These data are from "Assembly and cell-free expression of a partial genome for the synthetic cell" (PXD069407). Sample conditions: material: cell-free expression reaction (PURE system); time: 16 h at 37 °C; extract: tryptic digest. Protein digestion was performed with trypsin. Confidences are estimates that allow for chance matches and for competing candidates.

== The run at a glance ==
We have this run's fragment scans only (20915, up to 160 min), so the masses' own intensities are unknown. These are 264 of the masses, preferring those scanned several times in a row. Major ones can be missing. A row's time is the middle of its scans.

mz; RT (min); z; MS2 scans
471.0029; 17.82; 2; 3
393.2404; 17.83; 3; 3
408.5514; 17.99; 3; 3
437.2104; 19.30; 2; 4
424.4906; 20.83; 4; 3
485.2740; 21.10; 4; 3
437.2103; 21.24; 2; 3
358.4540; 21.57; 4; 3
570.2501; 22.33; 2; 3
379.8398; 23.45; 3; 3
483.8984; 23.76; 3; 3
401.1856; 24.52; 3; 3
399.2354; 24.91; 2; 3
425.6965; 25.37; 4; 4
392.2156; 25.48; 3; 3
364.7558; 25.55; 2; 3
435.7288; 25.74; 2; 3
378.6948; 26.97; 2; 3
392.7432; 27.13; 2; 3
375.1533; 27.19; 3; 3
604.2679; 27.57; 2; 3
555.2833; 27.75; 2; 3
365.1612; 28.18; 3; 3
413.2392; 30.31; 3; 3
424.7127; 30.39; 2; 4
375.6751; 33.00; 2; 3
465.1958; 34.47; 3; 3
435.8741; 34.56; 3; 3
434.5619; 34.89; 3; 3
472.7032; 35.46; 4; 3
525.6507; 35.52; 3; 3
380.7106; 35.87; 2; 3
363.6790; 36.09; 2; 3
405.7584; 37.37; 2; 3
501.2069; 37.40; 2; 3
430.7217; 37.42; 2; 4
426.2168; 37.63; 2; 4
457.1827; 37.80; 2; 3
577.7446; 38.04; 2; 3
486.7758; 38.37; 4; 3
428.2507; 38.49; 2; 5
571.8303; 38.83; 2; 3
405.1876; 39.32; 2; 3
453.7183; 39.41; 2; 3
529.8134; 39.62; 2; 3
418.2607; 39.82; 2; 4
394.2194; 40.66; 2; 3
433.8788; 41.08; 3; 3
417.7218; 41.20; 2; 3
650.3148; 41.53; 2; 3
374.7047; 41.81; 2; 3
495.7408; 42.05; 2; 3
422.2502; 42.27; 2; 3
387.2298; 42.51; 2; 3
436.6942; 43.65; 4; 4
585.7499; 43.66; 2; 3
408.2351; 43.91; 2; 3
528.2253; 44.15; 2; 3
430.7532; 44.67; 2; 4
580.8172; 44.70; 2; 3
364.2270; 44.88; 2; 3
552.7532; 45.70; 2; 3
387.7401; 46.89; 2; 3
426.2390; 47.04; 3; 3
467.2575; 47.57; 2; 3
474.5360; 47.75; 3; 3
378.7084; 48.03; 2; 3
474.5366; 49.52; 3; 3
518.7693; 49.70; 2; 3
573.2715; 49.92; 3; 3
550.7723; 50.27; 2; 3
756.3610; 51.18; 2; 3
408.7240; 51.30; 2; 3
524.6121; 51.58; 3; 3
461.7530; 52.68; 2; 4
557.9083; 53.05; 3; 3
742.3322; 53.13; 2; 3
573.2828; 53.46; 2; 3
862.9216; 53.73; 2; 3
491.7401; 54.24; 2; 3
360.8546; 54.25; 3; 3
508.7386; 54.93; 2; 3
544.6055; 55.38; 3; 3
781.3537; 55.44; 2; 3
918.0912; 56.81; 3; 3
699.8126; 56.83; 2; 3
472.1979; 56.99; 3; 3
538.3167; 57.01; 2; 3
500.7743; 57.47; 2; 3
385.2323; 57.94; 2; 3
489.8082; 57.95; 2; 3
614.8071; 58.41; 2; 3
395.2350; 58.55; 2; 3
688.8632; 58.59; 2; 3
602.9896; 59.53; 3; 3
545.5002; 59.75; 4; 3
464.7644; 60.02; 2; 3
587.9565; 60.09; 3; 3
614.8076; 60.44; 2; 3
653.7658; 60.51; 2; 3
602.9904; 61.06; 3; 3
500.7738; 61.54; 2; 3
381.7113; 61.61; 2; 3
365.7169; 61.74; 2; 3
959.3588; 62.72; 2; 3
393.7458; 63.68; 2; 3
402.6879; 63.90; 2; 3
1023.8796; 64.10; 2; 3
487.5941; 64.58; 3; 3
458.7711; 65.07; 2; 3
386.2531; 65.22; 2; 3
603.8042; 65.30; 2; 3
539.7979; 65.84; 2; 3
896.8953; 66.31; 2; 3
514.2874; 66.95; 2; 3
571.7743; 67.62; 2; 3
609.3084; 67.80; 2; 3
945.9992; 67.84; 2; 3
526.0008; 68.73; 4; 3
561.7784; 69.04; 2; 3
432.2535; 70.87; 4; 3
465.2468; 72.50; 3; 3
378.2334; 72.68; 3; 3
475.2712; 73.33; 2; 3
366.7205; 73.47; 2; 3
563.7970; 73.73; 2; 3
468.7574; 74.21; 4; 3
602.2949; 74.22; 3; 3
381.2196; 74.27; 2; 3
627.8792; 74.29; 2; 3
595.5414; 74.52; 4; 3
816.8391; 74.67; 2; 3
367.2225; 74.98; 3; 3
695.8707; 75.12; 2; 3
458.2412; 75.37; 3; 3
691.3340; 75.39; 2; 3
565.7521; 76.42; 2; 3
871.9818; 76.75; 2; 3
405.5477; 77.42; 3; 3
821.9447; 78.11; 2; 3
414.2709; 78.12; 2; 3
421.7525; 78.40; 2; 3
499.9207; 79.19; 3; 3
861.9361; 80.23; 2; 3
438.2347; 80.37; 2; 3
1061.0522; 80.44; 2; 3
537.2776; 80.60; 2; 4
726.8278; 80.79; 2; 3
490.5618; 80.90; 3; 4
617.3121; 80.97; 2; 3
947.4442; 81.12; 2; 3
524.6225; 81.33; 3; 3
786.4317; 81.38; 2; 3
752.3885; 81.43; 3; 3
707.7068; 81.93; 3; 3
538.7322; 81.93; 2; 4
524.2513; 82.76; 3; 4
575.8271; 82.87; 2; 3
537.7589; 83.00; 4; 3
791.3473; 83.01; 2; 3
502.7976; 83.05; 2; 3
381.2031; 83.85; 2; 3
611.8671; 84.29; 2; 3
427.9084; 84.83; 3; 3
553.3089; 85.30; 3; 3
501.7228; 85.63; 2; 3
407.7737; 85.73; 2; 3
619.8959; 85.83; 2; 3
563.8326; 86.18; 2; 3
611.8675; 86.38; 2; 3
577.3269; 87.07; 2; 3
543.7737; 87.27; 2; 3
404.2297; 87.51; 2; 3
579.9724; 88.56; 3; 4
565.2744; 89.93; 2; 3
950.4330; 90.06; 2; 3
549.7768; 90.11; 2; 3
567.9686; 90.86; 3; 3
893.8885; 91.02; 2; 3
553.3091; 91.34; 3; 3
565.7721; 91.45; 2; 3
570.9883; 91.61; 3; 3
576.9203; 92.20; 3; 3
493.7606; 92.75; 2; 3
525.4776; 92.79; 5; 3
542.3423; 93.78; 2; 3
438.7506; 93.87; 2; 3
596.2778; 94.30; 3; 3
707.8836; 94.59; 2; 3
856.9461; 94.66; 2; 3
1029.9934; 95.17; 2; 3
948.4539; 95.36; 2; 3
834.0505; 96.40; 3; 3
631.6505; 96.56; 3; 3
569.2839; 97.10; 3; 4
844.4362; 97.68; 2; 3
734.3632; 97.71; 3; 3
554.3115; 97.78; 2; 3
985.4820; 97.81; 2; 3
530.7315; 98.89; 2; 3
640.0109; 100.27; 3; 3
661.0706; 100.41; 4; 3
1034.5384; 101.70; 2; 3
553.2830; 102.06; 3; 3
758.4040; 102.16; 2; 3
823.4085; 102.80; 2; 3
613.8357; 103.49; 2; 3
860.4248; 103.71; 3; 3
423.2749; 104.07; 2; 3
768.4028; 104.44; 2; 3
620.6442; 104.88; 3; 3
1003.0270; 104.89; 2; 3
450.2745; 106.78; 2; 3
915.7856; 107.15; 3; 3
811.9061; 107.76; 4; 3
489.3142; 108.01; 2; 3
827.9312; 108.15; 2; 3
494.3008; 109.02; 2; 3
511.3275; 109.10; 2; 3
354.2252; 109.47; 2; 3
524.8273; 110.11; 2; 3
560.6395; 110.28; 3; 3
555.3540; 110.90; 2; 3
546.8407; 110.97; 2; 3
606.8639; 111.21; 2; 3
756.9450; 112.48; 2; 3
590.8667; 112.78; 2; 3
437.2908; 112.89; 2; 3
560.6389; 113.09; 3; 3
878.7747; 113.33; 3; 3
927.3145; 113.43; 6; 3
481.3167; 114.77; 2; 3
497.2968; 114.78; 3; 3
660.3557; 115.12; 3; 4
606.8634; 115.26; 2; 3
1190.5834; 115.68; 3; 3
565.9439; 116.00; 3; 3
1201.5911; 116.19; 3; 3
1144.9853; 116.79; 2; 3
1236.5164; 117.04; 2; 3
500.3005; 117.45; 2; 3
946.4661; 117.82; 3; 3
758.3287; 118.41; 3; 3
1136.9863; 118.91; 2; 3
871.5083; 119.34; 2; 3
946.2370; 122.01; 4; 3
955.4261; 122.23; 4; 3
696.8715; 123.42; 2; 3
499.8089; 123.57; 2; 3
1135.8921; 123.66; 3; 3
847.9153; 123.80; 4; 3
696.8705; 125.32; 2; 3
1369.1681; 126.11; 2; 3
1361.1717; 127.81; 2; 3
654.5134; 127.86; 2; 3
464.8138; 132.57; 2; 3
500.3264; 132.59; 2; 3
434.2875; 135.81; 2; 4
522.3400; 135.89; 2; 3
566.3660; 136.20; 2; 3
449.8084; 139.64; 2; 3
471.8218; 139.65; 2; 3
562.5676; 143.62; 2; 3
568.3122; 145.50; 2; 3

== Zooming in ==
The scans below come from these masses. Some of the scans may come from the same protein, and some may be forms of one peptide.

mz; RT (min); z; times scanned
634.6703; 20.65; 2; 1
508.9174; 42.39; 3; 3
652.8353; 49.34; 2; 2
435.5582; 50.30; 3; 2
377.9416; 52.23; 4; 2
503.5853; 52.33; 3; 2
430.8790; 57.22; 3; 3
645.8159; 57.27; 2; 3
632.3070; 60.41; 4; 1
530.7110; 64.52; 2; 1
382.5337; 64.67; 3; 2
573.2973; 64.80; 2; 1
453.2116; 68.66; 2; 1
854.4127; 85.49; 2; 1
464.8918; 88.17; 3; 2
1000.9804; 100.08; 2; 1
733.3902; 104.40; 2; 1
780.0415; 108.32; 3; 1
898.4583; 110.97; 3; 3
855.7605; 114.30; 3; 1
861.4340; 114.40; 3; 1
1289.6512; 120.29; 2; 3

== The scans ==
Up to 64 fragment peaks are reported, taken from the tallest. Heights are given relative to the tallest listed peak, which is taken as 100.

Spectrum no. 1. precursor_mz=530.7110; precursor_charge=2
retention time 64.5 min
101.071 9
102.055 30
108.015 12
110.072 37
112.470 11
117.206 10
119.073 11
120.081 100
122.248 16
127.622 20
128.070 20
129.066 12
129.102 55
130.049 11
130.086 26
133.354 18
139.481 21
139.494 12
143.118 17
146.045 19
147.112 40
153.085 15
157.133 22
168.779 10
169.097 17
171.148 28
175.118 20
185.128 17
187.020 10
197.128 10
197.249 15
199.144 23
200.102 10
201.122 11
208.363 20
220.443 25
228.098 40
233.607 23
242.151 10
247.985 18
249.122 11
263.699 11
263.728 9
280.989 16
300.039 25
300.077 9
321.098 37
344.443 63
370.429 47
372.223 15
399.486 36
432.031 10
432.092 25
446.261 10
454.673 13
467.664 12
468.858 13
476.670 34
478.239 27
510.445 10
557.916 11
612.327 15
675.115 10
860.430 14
Interpretation: unidentified

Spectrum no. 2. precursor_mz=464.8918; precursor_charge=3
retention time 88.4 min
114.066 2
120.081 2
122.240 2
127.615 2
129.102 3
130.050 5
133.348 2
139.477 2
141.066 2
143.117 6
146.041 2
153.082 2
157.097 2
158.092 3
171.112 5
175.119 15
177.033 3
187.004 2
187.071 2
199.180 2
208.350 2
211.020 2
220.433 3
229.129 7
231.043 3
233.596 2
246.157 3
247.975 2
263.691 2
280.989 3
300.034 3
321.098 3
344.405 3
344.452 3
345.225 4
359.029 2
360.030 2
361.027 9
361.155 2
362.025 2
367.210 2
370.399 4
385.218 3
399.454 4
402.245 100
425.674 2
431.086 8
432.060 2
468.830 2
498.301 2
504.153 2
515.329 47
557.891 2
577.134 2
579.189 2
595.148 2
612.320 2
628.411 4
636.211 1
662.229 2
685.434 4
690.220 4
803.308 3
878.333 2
Interpretation: none found

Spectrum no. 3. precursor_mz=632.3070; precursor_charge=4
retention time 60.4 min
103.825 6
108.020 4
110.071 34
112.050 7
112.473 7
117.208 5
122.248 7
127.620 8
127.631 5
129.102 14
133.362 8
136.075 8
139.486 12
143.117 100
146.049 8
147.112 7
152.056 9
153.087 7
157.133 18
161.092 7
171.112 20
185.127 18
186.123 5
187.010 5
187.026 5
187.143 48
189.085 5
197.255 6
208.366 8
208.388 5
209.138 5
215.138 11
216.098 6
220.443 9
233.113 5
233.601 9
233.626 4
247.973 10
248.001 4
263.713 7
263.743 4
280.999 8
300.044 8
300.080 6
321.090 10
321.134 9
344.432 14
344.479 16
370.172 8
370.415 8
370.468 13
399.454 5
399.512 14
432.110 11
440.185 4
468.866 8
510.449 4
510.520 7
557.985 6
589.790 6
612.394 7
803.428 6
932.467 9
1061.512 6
Interpretation: unassigned

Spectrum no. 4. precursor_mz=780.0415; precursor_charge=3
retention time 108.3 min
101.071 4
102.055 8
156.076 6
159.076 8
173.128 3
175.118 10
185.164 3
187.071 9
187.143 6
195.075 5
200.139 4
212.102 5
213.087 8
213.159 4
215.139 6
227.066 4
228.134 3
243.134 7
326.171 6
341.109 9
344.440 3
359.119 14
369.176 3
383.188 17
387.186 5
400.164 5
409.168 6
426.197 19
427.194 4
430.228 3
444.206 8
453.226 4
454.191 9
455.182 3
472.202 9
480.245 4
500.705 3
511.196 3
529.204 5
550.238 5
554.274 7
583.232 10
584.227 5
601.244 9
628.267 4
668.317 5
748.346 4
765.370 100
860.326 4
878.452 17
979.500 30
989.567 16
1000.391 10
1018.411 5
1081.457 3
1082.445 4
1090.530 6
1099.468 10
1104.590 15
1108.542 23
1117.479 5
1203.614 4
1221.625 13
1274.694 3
Interpretation: EDNIEMQGTVLETLPNTMFR
Probability: 0.99
Interpreted peaks: 175.118 y1, 453.226 y3, 554.274 y4, 668.317 y5, 765.370 y6, 383.188 y6(2+), 878.452 y7, 979.500 y8, 1108.542 y9, 1221.625 y10, 359.119 b3, 472.202 b4, 601.244 b5, 1018.411 b9, 1117.479 b10, 748.346 y6-17, 1090.530 y9-18, 1203.614 y10-18, 227.066 b2-18, 341.109 b3-18, 454.191 b4-18, 583.232 b5-18, 1099.468 b10-18, 102.055 a1, 444.206 a4, 159.076 int GT, 185.164 int VL-28, 187.143 int TL-28, 200.139 int NI-28, 212.102 int PN, 213.159 int VL, 215.139 int TL, 228.134 int NI, 243.134 int IE, 101.071 immonium Q

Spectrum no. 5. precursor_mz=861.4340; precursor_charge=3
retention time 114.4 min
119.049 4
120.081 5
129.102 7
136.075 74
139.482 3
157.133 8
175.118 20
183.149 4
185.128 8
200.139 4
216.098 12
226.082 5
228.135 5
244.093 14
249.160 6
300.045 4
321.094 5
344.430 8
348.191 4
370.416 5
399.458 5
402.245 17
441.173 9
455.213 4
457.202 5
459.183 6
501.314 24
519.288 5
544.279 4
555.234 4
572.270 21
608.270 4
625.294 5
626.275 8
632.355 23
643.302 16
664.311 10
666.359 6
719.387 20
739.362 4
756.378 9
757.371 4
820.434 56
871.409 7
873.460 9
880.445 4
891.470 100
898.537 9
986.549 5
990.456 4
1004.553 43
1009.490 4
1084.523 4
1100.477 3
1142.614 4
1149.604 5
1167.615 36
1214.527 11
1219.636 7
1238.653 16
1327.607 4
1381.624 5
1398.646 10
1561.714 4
Interpretation: NESQLALDGGDNLAYIATSM[Oxidation]VNLR picked at isotope +1
Probability: 0.90
Interpreted peaks: 175.118 y1, 402.245 y3, 501.314 y4, 244.093 b2, 459.183 b4, 572.270 b5, 643.302 b6, 756.378 b7, 871.409 b8, 1100.477 b11, 1214.527 b12, 1327.607 b13, 1398.646 b14, 1561.714 b15, 226.082 b2-18, 441.173 b4-18, 555.234 b5-17, 625.294 b6-18, 626.275 b6-17, 739.362 b7-17, 1381.624 b14-17, 216.098 a2, 348.191 int LAY, 136.075 immonium Y

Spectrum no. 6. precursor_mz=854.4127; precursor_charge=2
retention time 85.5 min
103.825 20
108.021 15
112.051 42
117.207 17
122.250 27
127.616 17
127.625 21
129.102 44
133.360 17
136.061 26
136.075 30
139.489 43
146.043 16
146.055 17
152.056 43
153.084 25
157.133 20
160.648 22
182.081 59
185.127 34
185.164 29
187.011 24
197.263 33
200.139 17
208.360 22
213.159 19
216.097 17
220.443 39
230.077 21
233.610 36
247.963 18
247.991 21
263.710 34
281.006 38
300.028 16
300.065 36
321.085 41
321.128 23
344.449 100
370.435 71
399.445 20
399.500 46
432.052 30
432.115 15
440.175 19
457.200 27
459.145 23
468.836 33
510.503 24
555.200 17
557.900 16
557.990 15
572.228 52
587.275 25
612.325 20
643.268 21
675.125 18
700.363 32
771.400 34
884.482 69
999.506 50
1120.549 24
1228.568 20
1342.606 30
Interpretation: KNESQLALDGGDNLAY
Probability: 0.99
Interpreted peaks: 182.081 y1, 587.275 b5, 700.363 b6, 771.400 b7, 884.482 b8, 999.506 b9, 1228.568 b12, 1342.606 b13, 136.075 immonium Y

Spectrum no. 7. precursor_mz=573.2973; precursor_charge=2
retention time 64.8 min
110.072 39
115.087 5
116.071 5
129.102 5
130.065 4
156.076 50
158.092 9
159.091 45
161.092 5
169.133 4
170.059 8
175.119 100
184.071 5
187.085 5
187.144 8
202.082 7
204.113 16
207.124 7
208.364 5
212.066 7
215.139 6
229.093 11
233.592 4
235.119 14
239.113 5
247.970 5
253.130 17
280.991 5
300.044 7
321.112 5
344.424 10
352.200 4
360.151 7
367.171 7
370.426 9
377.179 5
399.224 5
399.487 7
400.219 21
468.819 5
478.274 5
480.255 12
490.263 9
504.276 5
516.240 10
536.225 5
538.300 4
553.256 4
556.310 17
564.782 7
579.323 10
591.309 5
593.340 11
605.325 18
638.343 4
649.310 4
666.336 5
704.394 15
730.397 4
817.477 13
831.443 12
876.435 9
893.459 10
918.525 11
Interpretation: WQTHLINPH
Probability: 0.99
Interpreted peaks: 156.076 y1, 253.130 y2, 367.171 y3, 480.255 y4, 593.340 y5, 730.397 y6, 831.443 y7, 553.256 b4, 666.336 b5, 893.459 b7, 235.119 y2-18, 536.225 b4-17, 649.310 b5-17, 876.435 b7-17, 638.343 a5, 564.782 precursor-17(2+), 478.274 int HLIN, 110.072 immonium H, 159.091 immonium W

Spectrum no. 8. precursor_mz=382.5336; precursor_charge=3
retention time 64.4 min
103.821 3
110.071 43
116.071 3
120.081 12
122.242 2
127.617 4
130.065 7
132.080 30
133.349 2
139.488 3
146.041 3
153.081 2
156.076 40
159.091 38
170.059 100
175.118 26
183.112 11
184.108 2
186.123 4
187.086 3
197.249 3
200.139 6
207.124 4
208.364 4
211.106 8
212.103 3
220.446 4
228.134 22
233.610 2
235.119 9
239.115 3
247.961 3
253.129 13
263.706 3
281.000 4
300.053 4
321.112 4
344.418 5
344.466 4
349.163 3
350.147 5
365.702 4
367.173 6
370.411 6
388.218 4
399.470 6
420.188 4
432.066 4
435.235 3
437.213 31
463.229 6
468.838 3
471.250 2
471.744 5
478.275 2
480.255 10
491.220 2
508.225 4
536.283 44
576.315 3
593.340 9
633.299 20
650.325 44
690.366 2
Same neutral mass as scan 7, at another charge and at about the same time. Shared peaks include that scan's y1, y2, y3, y4 and y5.
Interpretation: WQTHLINPH
Probability: 0.99
Interpreted peaks: 156.076 y1, 253.129 y2, 367.173 y3, 480.255 y4, 593.340 y5, 365.702 y6(2+), 235.119 y2-18, 349.163 y3-18, 350.147 y3-17, 463.229 y4-17, 576.315 y5-17, 471.250 y8-18(2+), 471.744 y8-17(2+), 478.275 int HLIN, 110.071 immonium H, 159.091 immonium W

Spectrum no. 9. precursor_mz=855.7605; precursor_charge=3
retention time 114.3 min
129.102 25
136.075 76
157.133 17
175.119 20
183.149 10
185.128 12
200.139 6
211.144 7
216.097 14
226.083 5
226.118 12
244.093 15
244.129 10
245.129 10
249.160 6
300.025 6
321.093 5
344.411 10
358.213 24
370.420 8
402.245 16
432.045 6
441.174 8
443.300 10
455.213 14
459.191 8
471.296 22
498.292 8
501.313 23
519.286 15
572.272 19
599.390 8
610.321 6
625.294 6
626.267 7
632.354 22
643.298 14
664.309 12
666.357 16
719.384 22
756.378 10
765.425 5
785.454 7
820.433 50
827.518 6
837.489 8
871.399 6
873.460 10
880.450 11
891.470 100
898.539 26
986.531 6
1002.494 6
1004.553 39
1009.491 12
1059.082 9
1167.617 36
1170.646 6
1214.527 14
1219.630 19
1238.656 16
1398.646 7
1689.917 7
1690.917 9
Interpretation: NESQLALDGGDNLAYIATSMVNLR
Probability: 0.99
Interpreted peaks: 175.119 y1, 402.245 y3, 501.313 y4, 632.354 y5, 719.384 y6, 820.433 y7, 891.470 y8, 1004.553 y9, 1167.617 y10, 1238.656 y11, 244.093 b2, 572.272 b5, 643.298 b6, 1214.527 b12, 1398.646 b14, 873.460 y8-18, 226.083 b2-18, 441.174 b4-18, 625.294 b6-18, 216.097 a2, 157.133 int LA-28, 185.128 int LA, 136.075 immonium Y

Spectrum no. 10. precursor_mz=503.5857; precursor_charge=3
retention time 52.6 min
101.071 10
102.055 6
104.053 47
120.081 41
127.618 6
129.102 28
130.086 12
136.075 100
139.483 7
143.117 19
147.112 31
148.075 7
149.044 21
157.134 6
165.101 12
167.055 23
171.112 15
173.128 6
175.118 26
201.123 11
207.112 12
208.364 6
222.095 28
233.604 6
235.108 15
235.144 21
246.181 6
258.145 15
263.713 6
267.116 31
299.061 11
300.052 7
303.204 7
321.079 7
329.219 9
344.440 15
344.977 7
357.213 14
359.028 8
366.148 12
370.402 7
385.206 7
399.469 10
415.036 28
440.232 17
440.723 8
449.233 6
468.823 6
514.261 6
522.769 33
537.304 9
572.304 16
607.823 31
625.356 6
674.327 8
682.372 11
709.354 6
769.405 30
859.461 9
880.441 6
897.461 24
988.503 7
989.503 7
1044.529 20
Interpretation: MYAVFQSGGKQHR
Probability: 0.99
Interpreted peaks: 175.118 y1, 440.232 y3, 625.356 y5, 682.372 y6, 769.405 y7, 385.206 y7(2+), 897.461 y8, 449.233 y8(2+), 1044.529 y9, 522.769 y9(2+), 572.304 y10(2+), 607.823 y11(2+), 366.148 b3, 880.441 y8-17, 440.723 y8-17(2+), 514.261 y9-17(2+), 267.116 a2, 143.117 int AV-28, 171.112 int AV, 207.112 int YA-28, 235.108 int YA, 101.071 immonium Q, 104.053 immonium M, 120.081 immonium F, 136.075 immonium Y

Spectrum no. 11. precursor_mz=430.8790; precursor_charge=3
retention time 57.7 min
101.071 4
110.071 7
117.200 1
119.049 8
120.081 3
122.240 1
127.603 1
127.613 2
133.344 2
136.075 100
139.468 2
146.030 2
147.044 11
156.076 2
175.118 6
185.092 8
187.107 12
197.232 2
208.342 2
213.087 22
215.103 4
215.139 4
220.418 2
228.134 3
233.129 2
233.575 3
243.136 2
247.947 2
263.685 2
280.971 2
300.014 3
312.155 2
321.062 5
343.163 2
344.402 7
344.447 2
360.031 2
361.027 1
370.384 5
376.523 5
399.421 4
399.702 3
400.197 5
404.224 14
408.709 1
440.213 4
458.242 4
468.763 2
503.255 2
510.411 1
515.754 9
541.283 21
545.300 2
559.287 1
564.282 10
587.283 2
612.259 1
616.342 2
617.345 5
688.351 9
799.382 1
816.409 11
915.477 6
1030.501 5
Interpretation: YPDVQFHQTR
Probability: 0.99
Interpreted peaks: 175.118 y1, 404.224 y3, 541.283 y4, 688.351 y5, 816.409 y6, 408.709 y6(2+), 915.477 y7, 458.242 y7(2+), 1030.501 y8, 515.754 y8(2+), 564.282 y9(2+), 376.523 y9(3+), 799.382 y6-17, 399.702 y6-18(2+), 400.197 y6-17(2+), 233.129 a2, 185.092 int PD-28, 187.107 int DV-28, 213.087 int PD, 215.103 int DV, 228.134 int VQ, 312.155 int PDV, 343.163 int DVQ, 440.213 int PDVQ, 587.283 int PDVQF, 101.071 immonium Q, 110.071 immonium H, 120.081 immonium F, 136.075 immonium Y

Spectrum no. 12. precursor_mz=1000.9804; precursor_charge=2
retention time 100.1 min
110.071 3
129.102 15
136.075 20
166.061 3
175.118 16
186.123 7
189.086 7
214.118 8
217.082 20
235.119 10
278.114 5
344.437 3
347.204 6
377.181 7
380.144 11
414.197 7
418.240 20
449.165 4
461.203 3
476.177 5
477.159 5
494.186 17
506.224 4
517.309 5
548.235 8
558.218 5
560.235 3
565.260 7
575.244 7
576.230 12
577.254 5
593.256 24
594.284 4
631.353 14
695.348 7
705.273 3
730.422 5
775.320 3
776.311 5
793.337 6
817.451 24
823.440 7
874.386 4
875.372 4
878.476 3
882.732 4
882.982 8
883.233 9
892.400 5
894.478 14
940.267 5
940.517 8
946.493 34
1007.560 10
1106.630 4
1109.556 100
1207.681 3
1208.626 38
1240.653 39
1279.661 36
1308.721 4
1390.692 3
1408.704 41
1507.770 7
Interpretation: SEYNVEAVYESVNVATAR
Probability: 0.99
Interpreted peaks: 175.118 y1, 347.204 y3, 418.240 y4, 517.309 y5, 631.353 y6, 730.422 y7, 817.451 y8, 946.493 y9, 1109.556 y10, 1208.626 y11, 1279.661 y12, 1408.704 y13, 1507.770 y14, 217.082 b2, 380.144 b3, 494.186 b4, 593.256 b5, 793.337 b7, 892.400 b8, 1390.692 y13-18, 476.177 b4-18, 477.159 b4-17, 575.244 b5-18, 576.230 b5-17, 705.273 b6-17, 775.320 b7-18, 776.311 b7-17, 874.386 b8-18, 875.372 b8-17, 189.086 a2, 565.260 a5, 186.123 int NV-28, 214.118 int NV, 278.114 int YN, 377.181 int YNV, 414.197 int NVEA, 506.224 int EYNV, 136.075 immonium Y

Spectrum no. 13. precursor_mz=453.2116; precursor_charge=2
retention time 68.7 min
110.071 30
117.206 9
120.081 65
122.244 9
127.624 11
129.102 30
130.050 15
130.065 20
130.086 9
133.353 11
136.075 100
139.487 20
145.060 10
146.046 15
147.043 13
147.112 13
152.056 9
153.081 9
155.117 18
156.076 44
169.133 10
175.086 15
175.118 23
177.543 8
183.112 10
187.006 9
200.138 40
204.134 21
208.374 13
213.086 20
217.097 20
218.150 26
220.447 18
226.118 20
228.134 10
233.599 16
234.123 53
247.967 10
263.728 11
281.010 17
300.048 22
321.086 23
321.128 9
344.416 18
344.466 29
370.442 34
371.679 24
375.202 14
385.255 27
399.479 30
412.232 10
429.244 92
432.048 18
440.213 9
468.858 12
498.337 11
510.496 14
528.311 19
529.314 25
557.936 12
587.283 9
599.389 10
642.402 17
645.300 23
Interpretation: YPDVQFH
Probability: 0.35
Interpreted peaks: 156.076 y1, 645.300 y5, 371.679 y6(2+), 375.202 int VQF, 440.213 int PDVQ, 587.283 int PDVQF, 110.071 immonium H, 120.081 immonium F, 136.075 immonium Y

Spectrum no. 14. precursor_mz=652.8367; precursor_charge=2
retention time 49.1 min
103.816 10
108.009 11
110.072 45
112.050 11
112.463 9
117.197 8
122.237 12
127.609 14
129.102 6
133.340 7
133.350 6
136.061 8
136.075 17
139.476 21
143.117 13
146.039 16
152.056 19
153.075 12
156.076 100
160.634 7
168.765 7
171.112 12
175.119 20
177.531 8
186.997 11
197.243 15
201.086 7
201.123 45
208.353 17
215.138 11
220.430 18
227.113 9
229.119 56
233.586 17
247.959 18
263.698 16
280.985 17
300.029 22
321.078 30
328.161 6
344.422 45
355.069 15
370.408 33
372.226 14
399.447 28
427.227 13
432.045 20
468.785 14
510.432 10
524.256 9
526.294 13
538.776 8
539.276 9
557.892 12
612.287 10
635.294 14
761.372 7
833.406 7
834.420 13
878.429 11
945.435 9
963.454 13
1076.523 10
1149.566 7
Interpretation: VELENGHVVTAH
Probability: 0.99
Interpreted peaks: 156.076 y1, 227.113 y2, 328.161 y3, 427.227 y4, 526.294 y5, 834.420 y8, 963.454 y9, 538.776 y10(2+), 229.119 b2, 878.429 b8, 945.435 y9-18, 201.123 a2, 110.072 immonium H, 539.276 y10(2+) iso1

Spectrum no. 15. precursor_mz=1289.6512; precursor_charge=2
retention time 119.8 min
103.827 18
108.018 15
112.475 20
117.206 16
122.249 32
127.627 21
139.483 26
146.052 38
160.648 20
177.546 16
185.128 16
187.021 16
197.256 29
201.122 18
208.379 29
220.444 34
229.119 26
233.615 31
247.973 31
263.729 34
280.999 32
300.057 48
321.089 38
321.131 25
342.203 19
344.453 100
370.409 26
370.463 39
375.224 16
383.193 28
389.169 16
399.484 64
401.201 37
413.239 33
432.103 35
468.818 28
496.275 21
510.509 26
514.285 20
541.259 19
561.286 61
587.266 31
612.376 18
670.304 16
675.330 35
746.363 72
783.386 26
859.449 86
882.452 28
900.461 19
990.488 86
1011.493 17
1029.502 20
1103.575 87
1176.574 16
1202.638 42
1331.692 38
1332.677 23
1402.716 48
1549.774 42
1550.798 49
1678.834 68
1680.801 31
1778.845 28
Interpretation: LDIATGETVEFAEVLMIANGEEVK
Probability: 0.99
Interpreted peaks: 375.224 y3, 561.286 y5, 675.330 y6, 746.363 y7, 859.449 y8, 990.488 y9, 1103.575 y10, 1202.638 y11, 1331.692 y12, 1402.716 y13, 1549.774 y14, 1678.834 y15, 229.119 b2, 342.203 b3, 413.239 b4, 514.285 b5, 900.461 b9, 1029.502 b10, 1176.574 b11, 496.275 b5-18, 783.386 b8-18, 882.452 b9-18, 1011.493 b10-18, 201.122 a2, 185.128 int IA, 401.201 int DIAT

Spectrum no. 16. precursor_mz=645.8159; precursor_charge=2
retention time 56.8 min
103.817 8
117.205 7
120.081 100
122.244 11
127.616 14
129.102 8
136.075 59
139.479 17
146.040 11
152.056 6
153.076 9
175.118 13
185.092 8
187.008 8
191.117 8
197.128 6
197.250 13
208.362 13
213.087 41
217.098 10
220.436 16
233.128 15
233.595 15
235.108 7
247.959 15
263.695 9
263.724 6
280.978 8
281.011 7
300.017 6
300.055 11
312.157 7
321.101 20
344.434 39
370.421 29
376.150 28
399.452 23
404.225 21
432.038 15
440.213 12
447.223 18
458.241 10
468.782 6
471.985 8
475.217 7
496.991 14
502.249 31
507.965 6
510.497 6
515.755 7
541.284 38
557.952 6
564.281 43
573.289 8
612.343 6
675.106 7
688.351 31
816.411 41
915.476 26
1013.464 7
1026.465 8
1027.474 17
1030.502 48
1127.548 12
Same neutral mass as scan 11, in a different charge state. The peaks in common include that scan's y4, y5, y6, y7, y7(2+), y8, y8(2+) and y9(2+).
Interpretation: YPDVQFHQTR
Probability: 0.99
Interpreted peaks: 175.118 y1, 404.225 y3, 541.284 y4, 688.351 y5, 816.411 y6, 915.476 y7, 458.241 y7(2+), 1030.502 y8, 515.755 y8(2+), 1127.548 y9, 564.281 y9(2+), 376.150 b3, 475.217 b4, 233.128 a2, 447.223 a4, 185.092 int PD-28, 213.087 int PD, 312.157 int PDV, 440.213 int PDVQ, 120.081 immonium F, 136.075 immonium Y

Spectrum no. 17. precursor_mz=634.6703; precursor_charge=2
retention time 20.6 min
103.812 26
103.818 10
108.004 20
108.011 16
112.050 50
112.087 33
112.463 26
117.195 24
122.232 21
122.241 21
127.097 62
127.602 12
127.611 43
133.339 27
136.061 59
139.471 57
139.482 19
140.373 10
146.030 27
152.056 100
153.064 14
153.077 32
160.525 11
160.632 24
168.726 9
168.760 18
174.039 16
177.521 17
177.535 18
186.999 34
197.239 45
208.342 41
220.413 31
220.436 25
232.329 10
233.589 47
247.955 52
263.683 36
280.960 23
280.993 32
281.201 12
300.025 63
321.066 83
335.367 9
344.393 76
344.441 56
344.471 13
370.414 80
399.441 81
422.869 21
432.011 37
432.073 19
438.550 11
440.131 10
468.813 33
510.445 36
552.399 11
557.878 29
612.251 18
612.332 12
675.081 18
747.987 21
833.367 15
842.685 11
Interpretation: none found

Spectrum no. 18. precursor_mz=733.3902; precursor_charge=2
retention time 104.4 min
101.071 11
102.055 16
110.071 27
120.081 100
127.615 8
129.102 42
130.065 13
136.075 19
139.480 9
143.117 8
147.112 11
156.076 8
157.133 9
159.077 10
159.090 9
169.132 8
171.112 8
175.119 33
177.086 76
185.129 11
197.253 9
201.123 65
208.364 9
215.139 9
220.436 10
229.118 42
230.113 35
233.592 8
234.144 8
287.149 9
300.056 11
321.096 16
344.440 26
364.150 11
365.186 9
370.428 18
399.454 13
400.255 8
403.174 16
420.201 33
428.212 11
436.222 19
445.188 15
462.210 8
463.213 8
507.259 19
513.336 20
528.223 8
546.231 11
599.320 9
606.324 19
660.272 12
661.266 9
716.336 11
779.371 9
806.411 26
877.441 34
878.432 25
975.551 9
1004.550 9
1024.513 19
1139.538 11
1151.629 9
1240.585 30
Interpretation: QWFTDVKITGISA
Probability: 0.90
Interpreted peaks: 177.086 y2, 1004.550 y10, 1151.629 y11, 462.210 b3, 159.077 y2-18, 445.188 b3-17, 546.231 b4-17, 660.272 b5-18, 661.266 b5-17, 101.071 a1, 287.149 a2, 364.150 int FTD, 400.255 int KITG, 120.081 immonium F, 159.090 immonium W

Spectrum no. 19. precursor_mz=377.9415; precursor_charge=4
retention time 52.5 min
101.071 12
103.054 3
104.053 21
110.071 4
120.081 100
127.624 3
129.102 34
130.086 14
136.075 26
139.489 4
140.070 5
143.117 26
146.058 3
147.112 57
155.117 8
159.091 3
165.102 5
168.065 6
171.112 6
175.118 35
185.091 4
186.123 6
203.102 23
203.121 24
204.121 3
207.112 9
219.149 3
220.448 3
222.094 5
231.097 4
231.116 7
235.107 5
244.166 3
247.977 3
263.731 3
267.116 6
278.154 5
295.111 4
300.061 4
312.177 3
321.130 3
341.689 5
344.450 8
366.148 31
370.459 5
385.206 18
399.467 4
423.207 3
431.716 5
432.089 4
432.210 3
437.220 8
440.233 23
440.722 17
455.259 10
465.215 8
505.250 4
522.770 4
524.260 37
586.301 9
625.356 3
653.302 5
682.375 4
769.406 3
Same neutral mass as scan 10, in a different charge state and at about the same time. Shared peaks include that scan's b3, y1, y3, y5, y6, y7, y7(2+) and y9(2+).
Interpretation: MYAVFQSGGKQHR
Probability: 0.99
Interpreted peaks: 175.118 y1, 312.177 y2, 440.233 y3, 625.356 y5, 682.375 y6, 341.689 y6(2+), 769.406 y7, 385.206 y7(2+), 522.770 y9(2+), 295.111 b2, 366.148 b3, 465.215 b4, 423.207 y3-17, 440.722 y8-17(2+), 267.116 a2, 437.220 a4, 143.117 int AV-28, 171.112 int AV, 186.123 int GK, 207.112 int YA-28, 235.107 int YA, 101.071 immonium Q, 104.053 immonium M, 110.071 immonium H, 120.081 immonium F, 136.075 immonium Y

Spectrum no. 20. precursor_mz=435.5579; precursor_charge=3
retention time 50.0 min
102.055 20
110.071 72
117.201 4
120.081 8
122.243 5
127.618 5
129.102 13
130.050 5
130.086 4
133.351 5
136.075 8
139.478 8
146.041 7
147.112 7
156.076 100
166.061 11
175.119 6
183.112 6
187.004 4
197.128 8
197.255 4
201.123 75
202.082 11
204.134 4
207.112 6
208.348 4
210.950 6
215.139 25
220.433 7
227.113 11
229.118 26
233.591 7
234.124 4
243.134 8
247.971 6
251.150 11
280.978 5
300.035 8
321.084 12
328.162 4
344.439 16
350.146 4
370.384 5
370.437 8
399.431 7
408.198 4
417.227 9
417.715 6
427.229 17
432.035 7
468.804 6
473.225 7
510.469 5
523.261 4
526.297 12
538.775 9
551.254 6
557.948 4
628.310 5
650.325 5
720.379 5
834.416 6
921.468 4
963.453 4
Same neutral mass as scan 14, at another charge. Shared peaks include that scan's y1, y2, y3, y4, y5, y8, y9 and y10(2+).
Interpretation: VELENGHVVTAH
Probability: 0.99
Interpreted peaks: 156.076 y1, 227.113 y2, 328.162 y3, 427.229 y4, 526.297 y5, 720.379 y7, 834.416 y8, 417.715 y8(2+), 963.453 y9, 538.775 y10(2+), 229.118 b2, 473.225 y9-18(2+), 201.123 a2, 215.139 int EL-28, 243.134 int EL, 408.198 int NGHV, 102.055 immonium E, 110.071 immonium H

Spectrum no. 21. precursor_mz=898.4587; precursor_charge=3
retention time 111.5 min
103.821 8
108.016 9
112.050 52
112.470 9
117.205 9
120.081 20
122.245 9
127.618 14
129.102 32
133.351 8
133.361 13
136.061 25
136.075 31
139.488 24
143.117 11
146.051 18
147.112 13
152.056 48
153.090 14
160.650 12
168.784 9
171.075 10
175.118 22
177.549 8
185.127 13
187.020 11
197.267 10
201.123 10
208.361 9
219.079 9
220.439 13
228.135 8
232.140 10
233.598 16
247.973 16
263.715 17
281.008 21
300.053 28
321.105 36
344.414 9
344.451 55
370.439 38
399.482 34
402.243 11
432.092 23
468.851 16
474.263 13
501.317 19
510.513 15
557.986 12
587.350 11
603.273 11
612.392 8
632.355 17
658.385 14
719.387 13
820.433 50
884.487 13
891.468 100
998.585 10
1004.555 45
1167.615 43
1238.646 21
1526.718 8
Compared with scan 9, the neutral mass is about 128.09 Da heavier. The peaks in common include scan 9's y4, y5, y6, y7, y8, y9, y10 and y11. Shifted by that mass: that scan's b14 to 1526.718 (b15 here).
Interpretation: KNESQLALDGGDNLAYIATSMVNLR
Probability: 0.90
Interpreted peaks: 175.118 y1, 402.243 y3, 501.317 y4, 632.355 y5, 719.387 y6, 820.433 y7, 891.468 y8, 1004.555 y9, 1167.615 y10, 1238.646 y11, 884.487 b8, 1526.718 b15, 136.075 immonium Y

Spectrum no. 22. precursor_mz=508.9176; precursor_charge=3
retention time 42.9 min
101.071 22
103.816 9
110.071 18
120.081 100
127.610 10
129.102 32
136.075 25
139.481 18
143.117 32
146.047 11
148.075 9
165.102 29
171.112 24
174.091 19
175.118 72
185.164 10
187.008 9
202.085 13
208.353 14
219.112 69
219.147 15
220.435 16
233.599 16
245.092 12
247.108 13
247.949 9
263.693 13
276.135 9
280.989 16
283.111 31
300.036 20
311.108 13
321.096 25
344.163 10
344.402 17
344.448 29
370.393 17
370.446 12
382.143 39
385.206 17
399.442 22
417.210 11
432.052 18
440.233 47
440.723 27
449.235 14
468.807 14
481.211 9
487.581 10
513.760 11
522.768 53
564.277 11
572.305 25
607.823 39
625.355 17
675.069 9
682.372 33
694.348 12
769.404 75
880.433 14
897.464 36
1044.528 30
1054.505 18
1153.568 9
Compared with scan 19, the neutral mass is about 15.99 Da heavier. Recurring here: that scan's y1, y3, y5, y6, y7, y7(2+) and y9(2+). Moved by the same mass: that scan's b2 to 311.108, b3 to 382.143, b4 to 481.211.
Interpretation: M[Oxidation]YAVFQSGGKQHR
Probability: 0.99
Interpreted peaks: 175.118 y1, 440.233 y3, 625.355 y5, 682.372 y6, 769.404 y7, 385.206 y7(2+), 897.464 y8, 449.235 y8(2+), 1044.528 y9, 522.768 y9(2+), 572.305 y10(2+), 607.823 y11(2+), 311.108 b2, 382.143 b3, 481.211 b4, 880.433 y8-17, 440.723 y8-17(2+), 513.760 y9-18(2+), 247.108 b2-64, 417.210 b4-64, 564.277 b5-64, 283.111 a2, 487.581 precursor-64(3+), 143.117 int AV-28, 171.112 int AV, 276.135 int FQ, 101.071 immonium Q, 110.071 immonium H, 120.081 immonium F, 136.075 immonium Y

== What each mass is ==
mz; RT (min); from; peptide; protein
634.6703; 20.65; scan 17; unknown; -
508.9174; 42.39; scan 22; M[Oxidation]YAVFQSGGKQHR; rplU
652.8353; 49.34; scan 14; VELENGHVVTAH; infA
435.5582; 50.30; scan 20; VELENGHVVTAH; infA
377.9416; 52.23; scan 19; MYAVFQSGGKQHR; rplU
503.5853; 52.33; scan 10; MYAVFQSGGKQHR; rplU
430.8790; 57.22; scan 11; YPDVQFHQTR; prfC
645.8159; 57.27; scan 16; YPDVQFHQTR; prfC
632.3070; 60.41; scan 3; unknown; -
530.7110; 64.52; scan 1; unknown; -
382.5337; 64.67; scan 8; WQTHLINPH; yfiA
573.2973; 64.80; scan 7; WQTHLINPH; yfiA
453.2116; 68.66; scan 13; YPDVQFH (only a guess); prfC, if the peptide is right
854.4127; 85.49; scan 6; KNESQLALDGGDNLAY; prfC
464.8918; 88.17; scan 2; unknown; -
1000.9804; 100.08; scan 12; SEYNVEAVYESVNVATAR; prfC
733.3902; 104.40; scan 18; QWFTDVKITGISA; rplU
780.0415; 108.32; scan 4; EDNIEMQGTVLETLPNTMFR; infA
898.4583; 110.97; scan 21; KNESQLALDGGDNLAYIATSMVNLR; prfC
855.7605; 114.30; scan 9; NESQLALDGGDNLAYIATSMVNLR; prfC
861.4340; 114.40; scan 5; NESQLALDGGDNLAYIATSM[Oxidation]VNLR picked at isotope +1; prfC
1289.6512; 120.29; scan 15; LDIATGETVEFAEVLMIANGEEVK; rplU

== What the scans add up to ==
- Scans 4, 14 and 20: 2 peptides of Translation initiation factor IF-1 (infA, P69224, Escherichia coli). These scans cover residues 4-35 of its 72 residues.
- Scans 5, 6, 9, 11, 12, 16 and 21: 5 peptides of Peptide chain release factor 3 (prfC, P0A7I6, Escherichia coli). These scans cover residues 455-472, 488-512 and 518-527 of its 529 residues. Scan 13 may belong here too.
- Scans 10, 15, 18, 19 and 22: 3 peptides of Large ribosomal subunit protein bL21 (rplU, P0AG49, Escherichia coli). These scans cover residues 1-13, 25-48 and 91-103 of its 103 residues.